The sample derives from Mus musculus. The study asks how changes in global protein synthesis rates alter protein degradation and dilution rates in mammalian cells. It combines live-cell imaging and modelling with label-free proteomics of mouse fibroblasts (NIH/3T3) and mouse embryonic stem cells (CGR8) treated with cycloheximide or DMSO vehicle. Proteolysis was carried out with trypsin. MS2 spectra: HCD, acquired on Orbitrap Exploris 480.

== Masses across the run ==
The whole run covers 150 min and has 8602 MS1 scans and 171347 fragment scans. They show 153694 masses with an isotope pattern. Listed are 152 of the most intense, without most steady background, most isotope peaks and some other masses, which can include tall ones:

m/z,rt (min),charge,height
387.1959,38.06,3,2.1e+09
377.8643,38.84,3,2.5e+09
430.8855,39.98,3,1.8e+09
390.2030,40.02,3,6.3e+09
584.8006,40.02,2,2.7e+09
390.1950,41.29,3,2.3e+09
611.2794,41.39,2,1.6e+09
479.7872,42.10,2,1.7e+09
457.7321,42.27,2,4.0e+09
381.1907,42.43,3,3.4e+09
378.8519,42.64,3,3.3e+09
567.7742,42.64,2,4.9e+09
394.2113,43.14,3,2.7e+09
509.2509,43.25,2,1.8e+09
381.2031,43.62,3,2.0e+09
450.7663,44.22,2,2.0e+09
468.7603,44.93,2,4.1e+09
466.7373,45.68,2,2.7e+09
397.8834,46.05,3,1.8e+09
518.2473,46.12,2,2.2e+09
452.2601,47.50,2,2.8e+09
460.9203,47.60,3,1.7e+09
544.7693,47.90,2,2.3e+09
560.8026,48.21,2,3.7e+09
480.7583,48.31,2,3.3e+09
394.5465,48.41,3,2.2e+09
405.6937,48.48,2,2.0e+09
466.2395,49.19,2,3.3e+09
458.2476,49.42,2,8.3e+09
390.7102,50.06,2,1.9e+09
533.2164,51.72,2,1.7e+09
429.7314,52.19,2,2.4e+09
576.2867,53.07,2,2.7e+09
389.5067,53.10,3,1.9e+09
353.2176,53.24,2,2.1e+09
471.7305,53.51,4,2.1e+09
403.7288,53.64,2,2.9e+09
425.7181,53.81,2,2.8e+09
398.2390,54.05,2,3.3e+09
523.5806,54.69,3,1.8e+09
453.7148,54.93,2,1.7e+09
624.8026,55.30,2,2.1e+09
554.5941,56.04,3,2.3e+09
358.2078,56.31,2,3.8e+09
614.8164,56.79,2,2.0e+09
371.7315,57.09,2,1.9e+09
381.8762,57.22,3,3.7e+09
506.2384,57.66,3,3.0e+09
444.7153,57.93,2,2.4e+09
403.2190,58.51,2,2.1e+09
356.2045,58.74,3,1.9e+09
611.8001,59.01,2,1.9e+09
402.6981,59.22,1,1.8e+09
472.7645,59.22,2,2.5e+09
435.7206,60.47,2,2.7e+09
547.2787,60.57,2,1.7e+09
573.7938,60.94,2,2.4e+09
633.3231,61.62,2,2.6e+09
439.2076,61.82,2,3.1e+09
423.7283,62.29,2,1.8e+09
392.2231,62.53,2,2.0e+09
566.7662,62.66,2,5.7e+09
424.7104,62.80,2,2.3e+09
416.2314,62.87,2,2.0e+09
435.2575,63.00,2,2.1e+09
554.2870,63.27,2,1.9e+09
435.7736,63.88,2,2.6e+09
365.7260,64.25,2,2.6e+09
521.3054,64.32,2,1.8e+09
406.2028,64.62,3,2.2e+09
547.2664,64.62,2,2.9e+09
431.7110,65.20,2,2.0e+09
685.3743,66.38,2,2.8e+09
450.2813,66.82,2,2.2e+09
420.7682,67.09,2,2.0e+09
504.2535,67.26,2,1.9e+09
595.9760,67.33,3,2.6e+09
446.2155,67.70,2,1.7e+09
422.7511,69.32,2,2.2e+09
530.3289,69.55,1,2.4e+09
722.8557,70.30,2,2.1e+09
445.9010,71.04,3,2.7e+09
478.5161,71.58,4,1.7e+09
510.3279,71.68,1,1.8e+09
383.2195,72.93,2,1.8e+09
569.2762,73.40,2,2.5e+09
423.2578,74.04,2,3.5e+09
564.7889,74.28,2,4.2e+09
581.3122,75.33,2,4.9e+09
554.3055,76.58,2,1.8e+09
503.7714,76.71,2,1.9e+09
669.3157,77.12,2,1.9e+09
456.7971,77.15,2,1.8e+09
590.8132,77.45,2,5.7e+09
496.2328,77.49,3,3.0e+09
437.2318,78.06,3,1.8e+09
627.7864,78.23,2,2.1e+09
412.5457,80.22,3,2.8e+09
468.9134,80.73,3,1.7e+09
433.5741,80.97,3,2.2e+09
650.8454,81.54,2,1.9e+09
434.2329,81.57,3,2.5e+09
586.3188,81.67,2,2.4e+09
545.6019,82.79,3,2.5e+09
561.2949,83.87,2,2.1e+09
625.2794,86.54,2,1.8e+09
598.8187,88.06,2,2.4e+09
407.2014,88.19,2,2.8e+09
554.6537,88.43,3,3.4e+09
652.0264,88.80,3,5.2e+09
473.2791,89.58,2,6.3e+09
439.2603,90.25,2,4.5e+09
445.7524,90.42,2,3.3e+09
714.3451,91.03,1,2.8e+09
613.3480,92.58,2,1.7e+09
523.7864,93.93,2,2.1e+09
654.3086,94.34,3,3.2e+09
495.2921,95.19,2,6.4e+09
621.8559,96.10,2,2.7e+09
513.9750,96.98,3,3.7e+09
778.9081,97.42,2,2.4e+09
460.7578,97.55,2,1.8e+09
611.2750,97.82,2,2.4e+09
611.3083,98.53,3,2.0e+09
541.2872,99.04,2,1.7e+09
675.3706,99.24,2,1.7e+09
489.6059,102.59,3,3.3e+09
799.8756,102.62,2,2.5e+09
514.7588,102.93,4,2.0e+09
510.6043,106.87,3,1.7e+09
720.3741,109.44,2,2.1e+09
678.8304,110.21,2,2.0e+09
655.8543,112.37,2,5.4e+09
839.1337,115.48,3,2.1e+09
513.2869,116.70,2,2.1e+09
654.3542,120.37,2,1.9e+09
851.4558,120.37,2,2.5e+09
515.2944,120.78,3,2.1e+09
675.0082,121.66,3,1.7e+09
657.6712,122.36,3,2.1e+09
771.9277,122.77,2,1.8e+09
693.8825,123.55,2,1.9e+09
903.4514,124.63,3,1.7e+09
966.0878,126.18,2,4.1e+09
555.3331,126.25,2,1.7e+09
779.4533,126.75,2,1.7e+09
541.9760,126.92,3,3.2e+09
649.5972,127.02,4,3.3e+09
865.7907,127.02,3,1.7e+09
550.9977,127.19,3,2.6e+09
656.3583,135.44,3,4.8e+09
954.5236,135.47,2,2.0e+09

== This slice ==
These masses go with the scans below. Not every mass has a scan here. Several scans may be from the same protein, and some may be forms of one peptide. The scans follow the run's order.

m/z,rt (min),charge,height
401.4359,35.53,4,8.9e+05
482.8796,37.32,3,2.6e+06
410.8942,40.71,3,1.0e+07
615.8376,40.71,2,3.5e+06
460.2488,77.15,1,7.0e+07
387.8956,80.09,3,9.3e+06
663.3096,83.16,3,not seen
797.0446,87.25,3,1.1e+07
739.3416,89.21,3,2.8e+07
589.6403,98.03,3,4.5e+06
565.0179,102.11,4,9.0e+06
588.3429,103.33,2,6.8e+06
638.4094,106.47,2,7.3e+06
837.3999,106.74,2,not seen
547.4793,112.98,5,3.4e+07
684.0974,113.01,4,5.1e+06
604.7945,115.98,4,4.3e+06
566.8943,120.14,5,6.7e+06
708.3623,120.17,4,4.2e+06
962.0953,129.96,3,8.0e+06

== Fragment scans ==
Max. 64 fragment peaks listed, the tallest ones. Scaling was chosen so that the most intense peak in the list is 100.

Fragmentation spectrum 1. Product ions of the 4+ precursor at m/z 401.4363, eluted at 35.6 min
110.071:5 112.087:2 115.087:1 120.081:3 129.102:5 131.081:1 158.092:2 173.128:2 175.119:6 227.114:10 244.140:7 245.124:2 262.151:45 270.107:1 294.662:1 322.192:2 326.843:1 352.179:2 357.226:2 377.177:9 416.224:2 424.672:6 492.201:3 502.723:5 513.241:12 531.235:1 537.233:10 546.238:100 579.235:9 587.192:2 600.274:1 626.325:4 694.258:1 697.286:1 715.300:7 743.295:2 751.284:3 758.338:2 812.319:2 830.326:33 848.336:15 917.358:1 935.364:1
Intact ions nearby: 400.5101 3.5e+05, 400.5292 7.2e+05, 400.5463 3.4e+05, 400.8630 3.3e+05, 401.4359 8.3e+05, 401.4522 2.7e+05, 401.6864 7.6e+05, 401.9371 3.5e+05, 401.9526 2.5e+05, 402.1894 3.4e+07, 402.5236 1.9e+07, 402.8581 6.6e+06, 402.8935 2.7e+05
Interpreted peaks: y1 = 175.12; y4^2+ = 294.66; y5^2+ = 352.18; y6^2+ = 416.22; y7^3+ = 326.84; y1-NH3 = 158.09; imm. H = 110.07; imm. R-NH3 = 112.09; imm. F = 120.08
Best candidate: DEHQDFKDEQRR [90%]
Likely co-fragmented peptide: ISRPGDSDDSR (3+, m/z 402.19): y2 = 262.15; b3 = 357.23; y3 = 377.18; y4 = 492.20; y5 = 579.24; b6 = 626.33; y6 = 694.26; y7 = 751.28; y8 = 848.34

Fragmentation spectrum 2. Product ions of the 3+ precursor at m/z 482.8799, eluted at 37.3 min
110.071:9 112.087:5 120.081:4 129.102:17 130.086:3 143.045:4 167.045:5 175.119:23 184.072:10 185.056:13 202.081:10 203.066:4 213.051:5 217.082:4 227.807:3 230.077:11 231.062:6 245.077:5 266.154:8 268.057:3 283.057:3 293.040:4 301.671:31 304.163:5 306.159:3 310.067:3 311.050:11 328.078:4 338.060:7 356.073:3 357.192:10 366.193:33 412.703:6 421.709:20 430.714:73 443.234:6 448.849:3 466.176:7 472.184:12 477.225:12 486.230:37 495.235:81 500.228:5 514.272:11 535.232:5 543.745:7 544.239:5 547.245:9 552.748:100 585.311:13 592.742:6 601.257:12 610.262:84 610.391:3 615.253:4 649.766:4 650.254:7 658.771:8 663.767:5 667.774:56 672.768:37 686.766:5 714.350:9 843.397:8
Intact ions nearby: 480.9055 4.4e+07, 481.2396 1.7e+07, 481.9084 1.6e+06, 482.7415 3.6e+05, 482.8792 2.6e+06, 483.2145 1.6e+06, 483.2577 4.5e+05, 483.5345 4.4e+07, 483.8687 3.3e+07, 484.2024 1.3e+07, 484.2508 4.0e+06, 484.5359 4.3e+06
Interpreted peaks: y1 = 175.12; y4 = 547.25; b2 = 245.08; a2 = 217.08; imm. H = 110.07; imm. R-NH3 = 112.09; imm. F = 120.08
Best candidate: DEHQDFKDEQR [90%]

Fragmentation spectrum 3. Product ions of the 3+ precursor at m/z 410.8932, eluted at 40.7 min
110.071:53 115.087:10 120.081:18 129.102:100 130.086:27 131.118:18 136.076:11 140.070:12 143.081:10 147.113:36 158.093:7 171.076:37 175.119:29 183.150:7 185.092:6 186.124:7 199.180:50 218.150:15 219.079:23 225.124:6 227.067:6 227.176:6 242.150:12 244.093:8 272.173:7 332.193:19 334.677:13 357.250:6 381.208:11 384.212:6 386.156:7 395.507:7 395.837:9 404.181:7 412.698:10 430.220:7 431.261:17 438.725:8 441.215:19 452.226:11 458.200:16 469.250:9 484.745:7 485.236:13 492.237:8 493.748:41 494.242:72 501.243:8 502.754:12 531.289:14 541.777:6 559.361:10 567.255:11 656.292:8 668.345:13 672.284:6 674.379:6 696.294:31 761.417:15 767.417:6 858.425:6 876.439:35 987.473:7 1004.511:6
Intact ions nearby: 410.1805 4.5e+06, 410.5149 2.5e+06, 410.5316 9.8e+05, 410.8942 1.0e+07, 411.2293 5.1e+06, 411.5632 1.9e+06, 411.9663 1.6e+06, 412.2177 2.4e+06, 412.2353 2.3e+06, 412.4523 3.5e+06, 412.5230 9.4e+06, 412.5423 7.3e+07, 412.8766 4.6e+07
Interpreted peaks: y1 = 147.11; y2 = 218.15; y3 = 332.19; y4 = 431.26; y5 = 559.36; y6 = 674.38; y7 = 761.42; y7^2+ = 381.21; y8 = 876.44; y8^2+ = 438.73; y9 = 1004.51; y9^2+ = 502.75; b2 = 227.18; y1-H2O = 129.10; y1-NH3 = 130.09; y8-H2O = 858.43; y9-NH3 = 987.47; y9-H2O^2+ = 493.75; y9-NH3^2+ = 494.24; a2 = 199.18
Best candidate: IIQDSDKVNAK [99%]

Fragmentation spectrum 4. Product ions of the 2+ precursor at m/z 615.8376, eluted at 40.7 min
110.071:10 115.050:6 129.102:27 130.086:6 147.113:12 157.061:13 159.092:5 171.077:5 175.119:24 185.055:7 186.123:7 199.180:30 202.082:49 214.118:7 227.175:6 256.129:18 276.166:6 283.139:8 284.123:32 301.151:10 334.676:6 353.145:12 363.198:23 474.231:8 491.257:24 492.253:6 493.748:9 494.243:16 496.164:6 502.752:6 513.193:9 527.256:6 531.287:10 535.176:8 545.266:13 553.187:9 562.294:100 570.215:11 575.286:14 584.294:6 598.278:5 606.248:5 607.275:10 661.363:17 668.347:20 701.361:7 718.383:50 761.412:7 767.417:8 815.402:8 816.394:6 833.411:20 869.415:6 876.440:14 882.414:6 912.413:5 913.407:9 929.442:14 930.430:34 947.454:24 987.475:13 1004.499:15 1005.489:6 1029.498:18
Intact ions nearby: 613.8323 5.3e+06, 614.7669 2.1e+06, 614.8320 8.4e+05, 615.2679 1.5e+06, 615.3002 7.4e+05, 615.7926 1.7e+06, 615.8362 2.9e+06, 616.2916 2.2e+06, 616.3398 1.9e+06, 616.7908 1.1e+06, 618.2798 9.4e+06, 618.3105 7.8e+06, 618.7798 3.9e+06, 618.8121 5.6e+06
Same neutral mass as scan 3, in a different charge state and at about the same time. Shared peaks include scan 3's b2, y1, y7, y8, y9 and y9^2+.
Interpreted peaks: y1 = 147.11; y7 = 761.41; y8 = 876.44; y9 = 1004.50; y9^2+ = 502.75; b2 = 227.18; y1-H2O = 129.10; y1-NH3 = 130.09; y9-NH3 = 987.48; y9-H2O^2+ = 493.75; y9-NH3^2+ = 494.24; a2 = 199.18
Best candidate: IIQDSDKVNAK [90%]

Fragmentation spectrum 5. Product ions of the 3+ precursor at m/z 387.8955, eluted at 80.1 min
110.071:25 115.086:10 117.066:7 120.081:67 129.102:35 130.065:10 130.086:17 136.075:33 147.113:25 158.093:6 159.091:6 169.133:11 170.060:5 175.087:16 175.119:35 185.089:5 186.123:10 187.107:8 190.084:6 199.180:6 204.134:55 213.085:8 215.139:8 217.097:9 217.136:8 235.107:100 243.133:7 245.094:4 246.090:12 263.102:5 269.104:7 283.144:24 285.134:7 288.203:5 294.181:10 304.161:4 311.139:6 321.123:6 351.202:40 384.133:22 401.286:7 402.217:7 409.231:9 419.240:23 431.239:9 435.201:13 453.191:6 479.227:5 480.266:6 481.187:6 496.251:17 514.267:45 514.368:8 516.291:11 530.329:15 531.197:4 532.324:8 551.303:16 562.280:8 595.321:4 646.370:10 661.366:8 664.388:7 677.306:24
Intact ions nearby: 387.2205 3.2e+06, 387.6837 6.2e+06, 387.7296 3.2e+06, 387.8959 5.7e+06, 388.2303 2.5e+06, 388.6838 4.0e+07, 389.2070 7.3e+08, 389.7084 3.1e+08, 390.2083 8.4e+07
Interpreted peaks: y1 = 175.12; y3 = 409.23; y4 = 480.27; y5 = 551.30; y6 = 664.39; y1-NH3 = 158.09; a2 = 115.09; imm. H = 110.07
Best candidate: AALELLAAPHR [85%]

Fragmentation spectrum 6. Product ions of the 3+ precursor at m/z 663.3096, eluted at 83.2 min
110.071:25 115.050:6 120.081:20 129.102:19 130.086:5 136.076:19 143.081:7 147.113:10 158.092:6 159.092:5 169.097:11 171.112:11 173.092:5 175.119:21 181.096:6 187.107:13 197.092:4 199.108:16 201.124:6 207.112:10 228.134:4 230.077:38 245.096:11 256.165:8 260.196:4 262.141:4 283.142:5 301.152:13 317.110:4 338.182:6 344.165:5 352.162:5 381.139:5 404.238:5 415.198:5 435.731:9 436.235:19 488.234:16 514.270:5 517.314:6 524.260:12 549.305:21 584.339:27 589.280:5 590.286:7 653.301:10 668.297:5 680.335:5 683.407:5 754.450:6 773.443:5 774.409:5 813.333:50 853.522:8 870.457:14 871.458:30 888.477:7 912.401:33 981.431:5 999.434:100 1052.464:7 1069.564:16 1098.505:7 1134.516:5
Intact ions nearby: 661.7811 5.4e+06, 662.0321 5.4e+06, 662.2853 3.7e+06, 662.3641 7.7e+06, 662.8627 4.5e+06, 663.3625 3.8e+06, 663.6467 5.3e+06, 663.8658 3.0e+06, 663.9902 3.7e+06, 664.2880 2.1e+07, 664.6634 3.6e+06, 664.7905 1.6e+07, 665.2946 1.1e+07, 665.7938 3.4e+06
Interpreted peaks: y1 = 175.12; y6 = 680.34; y10 = 1134.52; b2 = 228.13; y1-NH3 = 158.09; imm. F = 120.08; imm. W = 159.09
Best candidate: LNPTWNQPNQDTEAGFR [90%]
Likely co-fragmented peptide: GGDVSVC(+57.02)EWYR (2+, m/z 664.29): b2 = 115.05; b3 = 230.08; y2 = 338.18; y3 = 524.26; y4 = 653.30; y5 = 813.33; y6 = 912.40; y7 = 999.43; y8 = 1098.51

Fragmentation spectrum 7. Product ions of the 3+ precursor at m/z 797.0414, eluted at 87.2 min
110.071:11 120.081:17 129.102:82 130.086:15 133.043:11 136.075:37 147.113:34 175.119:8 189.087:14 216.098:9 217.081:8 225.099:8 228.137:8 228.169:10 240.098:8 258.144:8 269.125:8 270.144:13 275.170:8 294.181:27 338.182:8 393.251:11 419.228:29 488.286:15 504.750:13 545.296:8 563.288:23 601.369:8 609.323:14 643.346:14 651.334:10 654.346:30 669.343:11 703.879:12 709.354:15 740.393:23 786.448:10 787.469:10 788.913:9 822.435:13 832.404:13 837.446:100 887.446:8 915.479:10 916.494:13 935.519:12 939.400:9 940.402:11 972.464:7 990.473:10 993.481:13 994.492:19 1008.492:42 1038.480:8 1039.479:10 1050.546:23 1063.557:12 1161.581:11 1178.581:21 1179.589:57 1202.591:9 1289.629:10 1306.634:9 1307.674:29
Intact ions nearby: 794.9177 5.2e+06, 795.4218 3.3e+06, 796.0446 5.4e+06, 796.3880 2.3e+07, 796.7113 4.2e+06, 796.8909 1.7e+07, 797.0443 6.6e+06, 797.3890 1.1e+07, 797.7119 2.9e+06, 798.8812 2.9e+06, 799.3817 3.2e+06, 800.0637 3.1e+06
Interpreted peaks: y1 = 147.11; y2 = 275.17; y6 = 643.35; y7 = 740.39; y8 = 837.45; y8^2+ = 419.23; b2 = 225.10; b3 = 338.18; b6 = 669.34; b7 = 832.40; b9 = 990.47; y1-H2O = 129.10; y1-NH3 = 130.09; y2-NH3 = 258.14; b6-H2O = 651.33; b9-H2O = 972.46; internal VPP = 294.18; imm. H = 110.07; imm. C(cam) = 133.04; imm. Y = 136.08
Best candidate: SHLMSLYSAC(+57.02)SSEVPPGPVDQK [90%]

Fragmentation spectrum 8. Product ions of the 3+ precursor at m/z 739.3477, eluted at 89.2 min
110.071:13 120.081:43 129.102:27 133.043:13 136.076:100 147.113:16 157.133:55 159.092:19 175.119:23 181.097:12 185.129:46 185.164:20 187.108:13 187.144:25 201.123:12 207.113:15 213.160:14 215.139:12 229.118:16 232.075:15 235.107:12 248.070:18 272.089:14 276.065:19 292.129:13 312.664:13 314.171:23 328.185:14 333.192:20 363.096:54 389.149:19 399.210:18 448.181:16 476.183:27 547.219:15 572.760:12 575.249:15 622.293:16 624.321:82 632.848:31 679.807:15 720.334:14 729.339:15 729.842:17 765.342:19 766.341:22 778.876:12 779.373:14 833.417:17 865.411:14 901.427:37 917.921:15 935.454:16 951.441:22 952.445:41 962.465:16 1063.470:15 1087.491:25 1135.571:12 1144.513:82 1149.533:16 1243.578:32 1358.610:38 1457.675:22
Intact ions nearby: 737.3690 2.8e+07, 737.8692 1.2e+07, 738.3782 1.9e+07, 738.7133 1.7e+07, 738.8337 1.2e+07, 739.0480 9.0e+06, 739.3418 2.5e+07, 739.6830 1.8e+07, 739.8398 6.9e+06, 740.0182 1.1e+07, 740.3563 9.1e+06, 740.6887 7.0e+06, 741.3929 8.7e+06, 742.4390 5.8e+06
Interpreted peaks: y1 = 175.12; y3 = 399.21; y5 = 624.32; y5^2+ = 312.66; y7 = 901.43; y9 = 1087.49; y10 = 1144.51; y10^2+ = 572.76; y11 = 1243.58; y11^2+ = 622.29; y12 = 1358.61; y12^2+ = 679.81; y13 = 1457.68; y13^2+ = 729.34; y14^2+ = 778.88; b2 = 185.13; b5 = 547.22; y13-H2O^2+ = 720.33; a2 = 157.13; internal IV-CO = 185.16; internal DI-CO = 201.12; internal IV = 213.16; internal DI = 229.12; internal SC(+57.02) = 248.07; internal C(+57.02)D = 276.07; internal VVD = 314.17; internal DIV = 328.19; internal SC(+57.02)D = 363.10; internal C(+57.02)DI = 389.15; internal SC(+57.02)DI = 476.18; imm. H = 110.07; imm. C(cam) = 133.04; imm. Y = 136.08; y13^2+ 13C = 729.84; y14^2+ 13C = 779.37
Best candidate: LASC(+57.02)DIVVDVGGEYNPQSHR [99%]

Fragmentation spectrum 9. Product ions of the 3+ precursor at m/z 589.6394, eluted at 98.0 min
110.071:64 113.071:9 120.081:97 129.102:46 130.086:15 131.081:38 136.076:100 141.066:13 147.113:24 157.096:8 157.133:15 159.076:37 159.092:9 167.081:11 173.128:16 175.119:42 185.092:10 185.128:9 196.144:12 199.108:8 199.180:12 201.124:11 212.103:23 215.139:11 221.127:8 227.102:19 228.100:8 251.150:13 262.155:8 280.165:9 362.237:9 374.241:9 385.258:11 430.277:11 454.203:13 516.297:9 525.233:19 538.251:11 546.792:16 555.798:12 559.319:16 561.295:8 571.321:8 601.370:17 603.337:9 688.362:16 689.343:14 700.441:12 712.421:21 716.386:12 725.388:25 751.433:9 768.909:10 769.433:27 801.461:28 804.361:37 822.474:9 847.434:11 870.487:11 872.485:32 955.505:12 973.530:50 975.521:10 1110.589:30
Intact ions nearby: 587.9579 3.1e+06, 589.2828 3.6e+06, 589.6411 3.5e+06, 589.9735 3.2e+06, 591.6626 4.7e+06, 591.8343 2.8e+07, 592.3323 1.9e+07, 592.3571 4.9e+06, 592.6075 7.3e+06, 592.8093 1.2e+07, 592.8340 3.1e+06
Interpreted peaks: y1 = 175.12; y4 = 430.28; y5 = 559.32; y5^2+ = 280.17; y6 = 688.36; y8 = 872.49; y9 = 973.53; y10 = 1110.59; y10^2+ = 555.80; y13^2+ = 725.39; y14^2+ = 768.91; b2 = 159.08; y10-H2O^2+ = 546.79; y11-H2O^2+ = 603.34; y13-H2O^2+ = 716.39; b2-H2O = 141.07; b3-H2O = 212.10; b6-H2O = 525.23; a2 = 131.08; internal SP-CO = 157.10; internal AL-CO = 157.13; internal SP-H2O = 167.08; internal SP = 185.09; internal AL = 185.13; internal PE-CO = 199.11; internal PE = 227.10; internal LH = 251.15; imm. H = 110.07
Best candidate: ASASPELHTALEELAAR selected as M+1 [99%]

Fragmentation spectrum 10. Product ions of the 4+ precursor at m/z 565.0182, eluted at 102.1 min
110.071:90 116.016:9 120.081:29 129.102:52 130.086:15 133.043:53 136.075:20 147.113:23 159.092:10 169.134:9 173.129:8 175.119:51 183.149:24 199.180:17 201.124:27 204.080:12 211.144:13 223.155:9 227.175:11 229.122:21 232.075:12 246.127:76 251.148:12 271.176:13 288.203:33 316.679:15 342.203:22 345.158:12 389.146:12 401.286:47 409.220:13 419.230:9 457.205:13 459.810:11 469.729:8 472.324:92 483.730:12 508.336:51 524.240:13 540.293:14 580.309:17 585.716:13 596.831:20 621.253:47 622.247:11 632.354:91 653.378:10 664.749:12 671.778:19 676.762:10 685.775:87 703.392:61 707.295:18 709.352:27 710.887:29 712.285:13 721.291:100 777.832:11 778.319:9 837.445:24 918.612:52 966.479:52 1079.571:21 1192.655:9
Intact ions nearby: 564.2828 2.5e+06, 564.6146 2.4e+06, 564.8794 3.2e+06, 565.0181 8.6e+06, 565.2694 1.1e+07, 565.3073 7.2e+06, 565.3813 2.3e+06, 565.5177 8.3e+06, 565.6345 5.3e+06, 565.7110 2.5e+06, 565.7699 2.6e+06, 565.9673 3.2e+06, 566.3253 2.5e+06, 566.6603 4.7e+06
Interpreted peaks: y1 = 175.12; y2 = 288.20; y3 = 401.29; y4 = 472.32; y5 = 632.35; y5^2+ = 316.68; y6 = 703.39; b4 = 409.22; b9^2+ = 483.73; b11^2+ = 621.25; b12^2+ = 685.78; b13^2+ = 721.29; b14^2+ = 777.83; y2-NH3 = 271.18; b12-H2O^2+ = 676.76; b13-H2O^2+ = 712.29; internal LL-CO = 199.18; internal AC(+57.02)-CO = 204.08; internal LL = 227.18; internal AC(+57.02) = 232.08; internal LAC(+57.02) = 345.16; imm. H = 110.07; imm. F = 120.08; imm. C(cam) = 133.04
Best candidate: IGTHN(+0.98)GTFHC(+57.02)DEALAC(+57.02)ALLR [90%]

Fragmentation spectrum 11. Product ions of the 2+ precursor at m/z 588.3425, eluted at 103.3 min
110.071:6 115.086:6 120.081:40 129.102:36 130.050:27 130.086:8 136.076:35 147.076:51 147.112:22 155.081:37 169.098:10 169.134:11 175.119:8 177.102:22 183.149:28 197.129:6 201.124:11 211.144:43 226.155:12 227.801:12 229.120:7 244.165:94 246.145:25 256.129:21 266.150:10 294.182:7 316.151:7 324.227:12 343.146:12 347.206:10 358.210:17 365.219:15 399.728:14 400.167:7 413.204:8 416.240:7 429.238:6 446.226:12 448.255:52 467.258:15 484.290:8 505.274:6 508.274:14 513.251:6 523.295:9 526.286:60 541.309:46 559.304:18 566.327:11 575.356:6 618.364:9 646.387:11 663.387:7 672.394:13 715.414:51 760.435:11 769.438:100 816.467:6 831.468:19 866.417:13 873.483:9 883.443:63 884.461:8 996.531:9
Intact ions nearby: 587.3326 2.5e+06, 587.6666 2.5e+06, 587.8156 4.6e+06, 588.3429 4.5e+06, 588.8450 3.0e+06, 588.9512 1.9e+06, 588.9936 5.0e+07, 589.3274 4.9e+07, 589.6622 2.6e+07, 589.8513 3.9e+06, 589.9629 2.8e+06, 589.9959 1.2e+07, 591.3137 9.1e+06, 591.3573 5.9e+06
Interpreted peaks: y1 = 147.08; y2 = 246.15; b2 = 169.10; b3 = 266.15; b4 = 365.22; b6 = 575.36; b7 = 646.39; b8 = 760.44; b9 = 831.47; y1-NH3 = 130.05; y2-NH3 = 229.12; b4-H2O = 347.21
Best candidate: PAPVPLANAVVQ [99%]

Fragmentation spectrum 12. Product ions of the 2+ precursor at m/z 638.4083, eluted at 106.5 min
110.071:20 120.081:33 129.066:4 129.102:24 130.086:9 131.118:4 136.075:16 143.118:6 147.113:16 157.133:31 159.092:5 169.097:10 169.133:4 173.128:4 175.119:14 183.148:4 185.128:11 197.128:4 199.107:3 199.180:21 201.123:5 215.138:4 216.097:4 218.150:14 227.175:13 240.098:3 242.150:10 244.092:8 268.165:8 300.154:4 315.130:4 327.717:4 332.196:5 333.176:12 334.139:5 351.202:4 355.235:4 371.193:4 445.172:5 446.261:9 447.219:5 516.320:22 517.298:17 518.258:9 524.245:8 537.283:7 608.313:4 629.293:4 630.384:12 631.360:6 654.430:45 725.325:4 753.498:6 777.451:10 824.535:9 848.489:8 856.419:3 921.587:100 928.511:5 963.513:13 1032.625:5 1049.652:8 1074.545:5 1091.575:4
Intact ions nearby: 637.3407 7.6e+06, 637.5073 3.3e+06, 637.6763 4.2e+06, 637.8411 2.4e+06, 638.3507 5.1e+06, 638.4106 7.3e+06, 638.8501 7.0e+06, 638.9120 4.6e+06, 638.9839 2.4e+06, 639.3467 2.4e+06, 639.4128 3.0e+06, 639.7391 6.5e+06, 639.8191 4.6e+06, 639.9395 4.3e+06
Interpreted peaks: y1 = 175.12; y6 = 654.43; y6^2+ = 327.72; y7 = 753.50; y8 = 824.54; y9 = 921.59; y10 = 1049.65; b2 = 227.18; b3 = 355.24; y10-NH3 = 1032.63; a2 = 199.18; internal PAV = 268.17
Best candidate: ILQPAVPVAVLR [99%]
Likely co-fragmented peptide: ALQDAFLAIDAK (2+, m/z 638.35): y1 = 147.11; b2 = 185.13; y2 = 218.15; y3 = 333.18; y4 = 446.26; y5 = 517.30; y6 = 630.38; y7 = 777.45; y8 = 848.49; y9 = 963.51; y10 = 1091.58

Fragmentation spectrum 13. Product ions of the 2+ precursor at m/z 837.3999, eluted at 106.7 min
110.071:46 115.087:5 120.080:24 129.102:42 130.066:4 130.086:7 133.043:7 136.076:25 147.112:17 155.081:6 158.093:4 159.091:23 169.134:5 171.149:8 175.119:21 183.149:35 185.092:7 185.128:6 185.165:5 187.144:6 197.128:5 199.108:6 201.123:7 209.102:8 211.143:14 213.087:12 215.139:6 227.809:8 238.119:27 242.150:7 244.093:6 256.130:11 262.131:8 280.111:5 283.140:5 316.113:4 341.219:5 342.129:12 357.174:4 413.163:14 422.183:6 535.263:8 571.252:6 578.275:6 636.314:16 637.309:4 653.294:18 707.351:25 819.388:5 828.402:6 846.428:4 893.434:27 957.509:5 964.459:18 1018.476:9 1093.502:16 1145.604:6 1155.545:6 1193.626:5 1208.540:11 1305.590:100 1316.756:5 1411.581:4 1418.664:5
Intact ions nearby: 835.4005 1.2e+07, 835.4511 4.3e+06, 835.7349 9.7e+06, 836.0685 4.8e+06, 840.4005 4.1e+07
Interpreted peaks: y1 = 175.12; y3 = 422.18; y4 = 535.26; y5 = 636.31; y6 = 707.35; y7 = 893.43; y8 = 964.46; y9 = 1093.50; y10 = 1208.54; y11 = 1305.59; y11^2+ = 653.29; y12 = 1418.66; b3 = 256.13; y1-NH3 = 158.09; b3-H2O = 238.12; precursor-H2O^2+ = 828.40; internal PL-CO = 183.15; internal SP = 185.09; internal TL-CO = 187.14; internal TL-H2O = 197.13; internal LS = 201.12; internal PL = 211.14; internal PD = 213.09; internal TL = 215.14; internal DEA = 316.11; internal PDE = 342.13; imm. C(cam) = 133.04; imm. W = 159.09
Best candidate: ASPLPDEAWATLSC(+57.02)R [99%]

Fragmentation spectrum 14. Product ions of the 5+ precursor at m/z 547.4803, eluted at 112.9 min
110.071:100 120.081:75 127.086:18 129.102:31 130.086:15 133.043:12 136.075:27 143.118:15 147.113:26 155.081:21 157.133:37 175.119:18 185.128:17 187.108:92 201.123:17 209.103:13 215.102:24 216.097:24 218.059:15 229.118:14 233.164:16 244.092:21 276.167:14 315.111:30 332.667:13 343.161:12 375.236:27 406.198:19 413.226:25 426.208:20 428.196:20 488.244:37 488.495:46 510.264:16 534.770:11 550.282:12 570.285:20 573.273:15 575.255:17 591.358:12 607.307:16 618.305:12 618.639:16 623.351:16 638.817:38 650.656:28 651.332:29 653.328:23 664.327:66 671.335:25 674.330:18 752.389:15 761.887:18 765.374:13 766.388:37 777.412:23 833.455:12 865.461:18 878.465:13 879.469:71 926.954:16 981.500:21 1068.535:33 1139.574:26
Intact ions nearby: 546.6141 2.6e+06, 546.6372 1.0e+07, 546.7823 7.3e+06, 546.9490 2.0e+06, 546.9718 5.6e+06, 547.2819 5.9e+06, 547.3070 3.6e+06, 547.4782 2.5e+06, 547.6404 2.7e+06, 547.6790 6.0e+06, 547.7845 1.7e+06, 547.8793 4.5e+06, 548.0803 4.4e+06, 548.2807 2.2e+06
Interpreted peaks: y1 = 175.12; y2 = 276.17; y3 = 413.23; y4 = 550.28; y5 = 607.31; y6 = 664.33; y6^2+ = 332.67; y7 = 777.41; y9 = 981.50; y10 = 1068.54; y10^2+ = 534.77; y11 = 1139.57; y11^2+ = 570.29; y12^2+ = 638.82; y14^2+ = 761.89; y17^2+ = 926.95; y17^3+ = 618.31; y18^3+ = 650.66; b2 = 185.13; b7 = 671.34; b7-H2O = 653.33; a2 = 157.13; internal PG-CO = 127.09; internal PG = 155.08; internal VS = 187.11; internal LD-CO = 201.12; internal HA = 209.10; internal ASG = 216.10; internal GC(+57.02) = 218.06; internal LD = 229.12; internal DQ = 244.09; internal PGC(+57.02) = 315.11; internal DQV = 343.16; internal IPGC(+57.02) = 428.20; internal PGC(+57.02)IFV = 674.33; imm. H = 110.07; imm. F = 120.08; imm. C(cam) = 133.04; y17^3+ 13C = 618.64
Best candidate: ALDQVSGIPGC(+57.02)IFVHASGFIGGHHTR [99%]

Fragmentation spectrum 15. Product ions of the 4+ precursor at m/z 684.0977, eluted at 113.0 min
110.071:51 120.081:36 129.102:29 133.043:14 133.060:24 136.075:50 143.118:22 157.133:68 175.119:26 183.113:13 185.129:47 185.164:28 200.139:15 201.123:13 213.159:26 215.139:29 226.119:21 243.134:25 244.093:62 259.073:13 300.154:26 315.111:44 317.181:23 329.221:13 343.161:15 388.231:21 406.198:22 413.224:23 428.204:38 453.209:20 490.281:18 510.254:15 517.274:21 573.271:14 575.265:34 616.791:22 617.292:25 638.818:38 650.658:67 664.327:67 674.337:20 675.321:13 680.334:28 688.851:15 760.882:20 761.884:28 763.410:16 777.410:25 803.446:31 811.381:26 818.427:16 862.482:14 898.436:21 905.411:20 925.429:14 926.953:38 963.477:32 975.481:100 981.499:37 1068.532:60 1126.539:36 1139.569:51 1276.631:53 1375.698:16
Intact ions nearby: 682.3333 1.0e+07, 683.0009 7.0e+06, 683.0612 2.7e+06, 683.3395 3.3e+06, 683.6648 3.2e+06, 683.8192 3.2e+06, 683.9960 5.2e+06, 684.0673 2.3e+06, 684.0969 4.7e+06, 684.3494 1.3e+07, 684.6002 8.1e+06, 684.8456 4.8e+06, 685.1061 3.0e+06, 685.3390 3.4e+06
Same neutral mass as scan 14, in a different charge state and at about the same time. Recurring here: that scan's y7, y9, y10, y11, y12^2+, y14^2+, y17^2+ and y18^3+.
Interpreted peaks: y1 = 175.12; y3 = 413.22; y6 = 664.33; y7 = 777.41; y9 = 981.50; y10 = 1068.53; y11 = 1139.57; y12 = 1276.63; y12^2+ = 638.82; y13 = 1375.70; y14^2+ = 761.88; y15^2+ = 818.43; y16^2+ = 898.44; y17^2+ = 926.95; y18^2+ = 975.48; y18^3+ = 650.66; b2 = 185.13; b3 = 300.15; b5-NH3 = 510.25; a2 = 157.13; internal DQ = 244.09; internal PGC(+57.02) = 315.11; internal DQV = 343.16; internal PGC(+57.02)IF = 575.27; internal PGC(+57.02)IFV = 674.34; imm. H = 110.07; imm. F = 120.08; imm. C(cam) = 133.04
Best candidate: ALDQVSGIPGC(+57.02)IFVHASGFIGGHHTR [99%]
Likely co-fragmented peptide: HAHLTDTEIMTLVDETNMYEGVGR (4+, m/z 683.82): y4 = 388.23; y5 = 517.27; b6 = 675.32; y6 = 680.33; y7 = 811.38; b8 = 905.41

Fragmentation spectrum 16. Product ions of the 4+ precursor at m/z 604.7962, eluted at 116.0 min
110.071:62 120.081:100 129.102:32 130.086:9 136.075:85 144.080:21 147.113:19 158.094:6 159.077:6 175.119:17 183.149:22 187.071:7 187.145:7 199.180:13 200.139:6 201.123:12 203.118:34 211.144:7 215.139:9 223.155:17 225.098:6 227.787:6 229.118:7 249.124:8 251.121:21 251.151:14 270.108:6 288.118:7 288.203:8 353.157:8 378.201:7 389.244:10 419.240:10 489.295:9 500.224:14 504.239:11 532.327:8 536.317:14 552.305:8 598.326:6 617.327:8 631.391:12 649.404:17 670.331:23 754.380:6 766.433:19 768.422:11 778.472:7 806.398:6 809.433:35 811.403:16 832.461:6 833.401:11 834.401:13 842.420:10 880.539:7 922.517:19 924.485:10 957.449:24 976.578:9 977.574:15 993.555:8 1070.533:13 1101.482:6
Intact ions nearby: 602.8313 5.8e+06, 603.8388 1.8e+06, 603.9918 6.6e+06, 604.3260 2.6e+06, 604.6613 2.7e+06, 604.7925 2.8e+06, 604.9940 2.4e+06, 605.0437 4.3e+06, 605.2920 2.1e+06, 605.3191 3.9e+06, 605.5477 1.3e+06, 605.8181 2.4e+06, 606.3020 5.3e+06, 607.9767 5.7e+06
Interpreted peaks: y1 = 147.11; y5 = 504.24; y6 = 617.33; y7 = 754.38; y8 = 811.40; y9 = 924.49; y1-H2O = 129.10; y1-NH3 = 130.09; y2-H2O = 200.14; y2-NH3 = 201.12; a2 = 251.12; imm. H = 110.07; imm. F = 120.08
Best candidate: FMVNC(+57.02)HDLTFNILGHIGDNAK [90%]
Likely co-fragmented peptide: HSQFIGYPITLYLEK (3+, m/z 603.66): b2 = 225.10; b3 = 353.16; b4 = 500.22; y4 = 552.31; b6 = 670.33; y6 = 766.43

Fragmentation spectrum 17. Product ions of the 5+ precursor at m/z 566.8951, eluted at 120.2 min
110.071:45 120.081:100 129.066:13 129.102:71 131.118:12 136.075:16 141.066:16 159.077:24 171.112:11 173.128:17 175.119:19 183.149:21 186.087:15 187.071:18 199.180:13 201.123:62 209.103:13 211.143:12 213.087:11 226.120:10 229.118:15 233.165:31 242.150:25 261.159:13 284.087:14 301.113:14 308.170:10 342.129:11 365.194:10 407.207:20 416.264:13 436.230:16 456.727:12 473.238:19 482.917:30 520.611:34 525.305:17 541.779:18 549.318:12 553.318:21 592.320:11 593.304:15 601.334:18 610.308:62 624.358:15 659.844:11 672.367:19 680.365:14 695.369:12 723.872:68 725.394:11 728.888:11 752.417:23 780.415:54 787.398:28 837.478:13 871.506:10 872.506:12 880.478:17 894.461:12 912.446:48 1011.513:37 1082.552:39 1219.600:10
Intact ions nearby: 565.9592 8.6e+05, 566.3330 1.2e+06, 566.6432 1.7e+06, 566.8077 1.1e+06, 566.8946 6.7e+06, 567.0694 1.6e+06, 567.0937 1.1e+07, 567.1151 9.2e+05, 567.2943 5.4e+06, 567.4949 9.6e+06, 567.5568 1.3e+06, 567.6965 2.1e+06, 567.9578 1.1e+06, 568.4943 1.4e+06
Interpreted peaks: y1 = 175.12; y3 = 416.26; y4 = 553.32; y5 = 624.36; y7 = 752.42; y8 = 912.45; y8^2+ = 456.73; y9 = 1011.51; y10 = 1082.55; y10^2+ = 541.78; y11 = 1219.60; y11^2+ = 610.31; y11^3+ = 407.21; y12^2+ = 659.84; y14^2+ = 723.87; y14^3+ = 482.92; y15^2+ = 780.42; y15^3+ = 520.61; y17^2+ = 894.46; b2 = 187.07; b5 = 525.31; b6 = 672.37; b7 = 787.40; a2 = 159.08; internal AG = 129.07; internal LG = 171.11; internal PL-CO = 183.15; internal GQ = 186.09; internal DI-CO = 201.12; internal HA = 209.10; internal PL = 211.14; internal DI = 229.12; internal LF-CO = 233.17; internal QL = 242.15; internal LF = 261.16; internal GQD = 301.11; internal AVH = 308.17; internal GAVH = 365.19; internal PLFD = 473.24; imm. H = 110.07; imm. F = 120.08
Best candidate: GEKPLFDAGQDILGAVHAVC(+57.02)GAAHQLR [99%]

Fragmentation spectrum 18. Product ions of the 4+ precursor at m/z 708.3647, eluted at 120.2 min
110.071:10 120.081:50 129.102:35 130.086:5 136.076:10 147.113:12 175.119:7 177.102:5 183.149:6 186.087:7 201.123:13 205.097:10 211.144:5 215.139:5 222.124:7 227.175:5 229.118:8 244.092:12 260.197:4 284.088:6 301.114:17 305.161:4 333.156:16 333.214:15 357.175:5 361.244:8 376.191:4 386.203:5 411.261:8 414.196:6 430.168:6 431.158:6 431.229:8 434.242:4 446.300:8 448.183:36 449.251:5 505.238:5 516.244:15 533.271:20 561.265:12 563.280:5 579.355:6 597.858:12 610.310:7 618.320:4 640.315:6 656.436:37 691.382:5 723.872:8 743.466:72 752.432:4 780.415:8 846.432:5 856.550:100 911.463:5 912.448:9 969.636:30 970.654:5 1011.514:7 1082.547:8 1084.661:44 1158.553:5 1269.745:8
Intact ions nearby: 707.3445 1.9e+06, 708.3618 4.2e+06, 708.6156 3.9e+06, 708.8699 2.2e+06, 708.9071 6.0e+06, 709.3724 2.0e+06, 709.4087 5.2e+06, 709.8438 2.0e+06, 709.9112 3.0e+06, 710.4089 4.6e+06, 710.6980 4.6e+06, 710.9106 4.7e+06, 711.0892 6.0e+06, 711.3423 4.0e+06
Same neutral mass as scan 17, at another charge and at about the same time. Shared peaks include scan 17's y1, y8, y9, y10, y11^2+, y14^2+ and y15^2+.
Interpreted peaks: y1 = 175.12; y8 = 912.45; y9 = 1011.51; y10 = 1082.55; y11^2+ = 610.31; y14^2+ = 723.87; y15^2+ = 780.42; b11 = 1158.55; y10-NH3^2+ = 533.27; imm. H = 110.07; imm. F = 120.08
Best candidate: GEKPLFDAGQDILGAVHAVC(+57.02)GAAHQLR [90%]

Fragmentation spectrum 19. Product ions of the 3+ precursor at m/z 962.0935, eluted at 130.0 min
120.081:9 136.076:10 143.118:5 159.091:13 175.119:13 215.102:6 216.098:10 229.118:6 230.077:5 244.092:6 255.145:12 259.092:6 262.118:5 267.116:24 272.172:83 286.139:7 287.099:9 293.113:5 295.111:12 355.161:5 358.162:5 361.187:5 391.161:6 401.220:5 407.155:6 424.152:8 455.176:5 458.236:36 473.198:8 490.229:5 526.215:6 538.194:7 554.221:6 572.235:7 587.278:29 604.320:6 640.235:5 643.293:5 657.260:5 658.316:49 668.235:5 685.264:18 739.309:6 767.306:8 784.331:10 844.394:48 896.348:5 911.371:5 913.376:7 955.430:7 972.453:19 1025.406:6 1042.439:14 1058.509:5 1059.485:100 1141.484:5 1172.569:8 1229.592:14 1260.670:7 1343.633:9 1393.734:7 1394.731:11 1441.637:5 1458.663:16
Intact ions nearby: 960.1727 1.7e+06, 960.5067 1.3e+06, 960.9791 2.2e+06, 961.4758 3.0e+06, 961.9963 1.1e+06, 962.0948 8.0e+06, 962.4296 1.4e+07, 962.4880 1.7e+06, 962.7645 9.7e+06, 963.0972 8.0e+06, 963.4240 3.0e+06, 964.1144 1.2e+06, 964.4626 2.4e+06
Interpreted peaks: y1 = 175.12; y2 = 272.17; y4 = 458.24; y5 = 587.28; y6 = 658.32; y7 = 844.39; y8 = 972.45; y9 = 1059.49; y10 = 1172.57; y11 = 1229.59; y12 = 1343.63; y13 = 1458.66; b2 = 295.11; b3 = 424.15; b4 = 538.19; b5 = 685.26; b6 = 784.33; b7 = 913.38; b9 = 1141.48; y2-NH3 = 255.15; y8-NH3 = 955.43; y13-NH3 = 1441.64; b5-NH3 = 668.24; b6-NH3 = 767.31; b7-NH3 = 896.35; a2 = 267.12; internal VD = 215.10; internal SQ = 216.10; internal VE = 229.12; internal DN = 230.08; internal EN = 244.09; internal EE = 259.09; internal NF = 262.12; internal VDA = 286.14; internal DNG = 287.10; internal YE = 293.11; internal VEE = 358.16; internal NFV = 361.19; internal ENF = 391.16; internal YEN = 407.16; internal ENFV = 490.23; internal YENF = 554.22; imm. F = 120.08; imm. Y = 136.08; imm. W = 159.09
Best candidate: MYENFVEEVDAVDNGISQWAEGEPR [99%]

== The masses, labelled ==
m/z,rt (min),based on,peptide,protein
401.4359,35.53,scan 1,DEHQDFKDEQRR,Mrps33
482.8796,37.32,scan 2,DEHQDFKDEQR,Mrps33
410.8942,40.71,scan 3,IIQDSDKVNAK,Dock11
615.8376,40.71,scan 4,IIQDSDKVNAK,Dock11
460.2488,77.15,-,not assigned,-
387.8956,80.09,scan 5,AALELLAAPHR,Fbxl8
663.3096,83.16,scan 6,LNPTWNQPNQDTEAGFR,Myg1
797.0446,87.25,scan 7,SHLMSLYSAC(+57.02)SSEVPPGPVDQK,Bag2
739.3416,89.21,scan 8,LASC(+57.02)DIVVDVGGEYNPQSHR,Myg1
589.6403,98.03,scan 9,ASASPELHTALEELAAR selected as M+1,Fbxl8
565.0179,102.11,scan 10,IGTHN(+0.98)GTFHC(+57.02)DEALAC(+57.02)ALLR,Myg1
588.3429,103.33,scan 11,PAPVPLANAVVQ,Myg1
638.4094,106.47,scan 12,ILQPAVPVAVLR,Fbxl8
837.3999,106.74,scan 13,ASPLPDEAWATLSC(+57.02)R,Fbxl8
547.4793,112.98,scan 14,ALDQVSGIPGC(+57.02)IFVHASGFIGGHHTR,Myg1
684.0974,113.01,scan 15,ALDQVSGIPGC(+57.02)IFVHASGFIGGHHTR,Myg1
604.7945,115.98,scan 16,FMVNC(+57.02)HDLTFNILGHIGDNAK,Dock11
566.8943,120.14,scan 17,GEKPLFDAGQDILGAVHAVC(+57.02)GAAHQLR,Fbxl8
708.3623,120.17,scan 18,GEKPLFDAGQDILGAVHAVC(+57.02)GAAHQLR,Fbxl8
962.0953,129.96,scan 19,MYENFVEEVDAVDNGISQWAEGEPR,Myg1

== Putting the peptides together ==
- Scans 1 and 2: 2 peptides of Small ribosomal subunit protein mS33 (Mrps33, Q9D2R8). These scans cover residues 73-84 of its 106 residues.
- Scans 3, 4 and 16: 2 peptides of Dedicator of cytokinesis protein 11 (Dock11, A2AF47). These scans cover residues 367-387 and 1814-1824 of its 2073 residues.
- Scans 5, 9, 12, 13, 17 and 18: 5 peptides of F-box/LRR-repeat protein 8 (Fbxl8, Q8CIG9). These scans cover residues 112-138, 206-216, 234-248, 270-281 and 310-326 of its 374 residues.
- Scans 6, 8, 10, 11, 14, 15 and 19: 6 peptides of MYG1 exonuclease (Myg1, Q9JK81). These scans cover residues 46-65, 84-103, 163-187, 201-217, 329-354 and 369-380 of its 380 residues.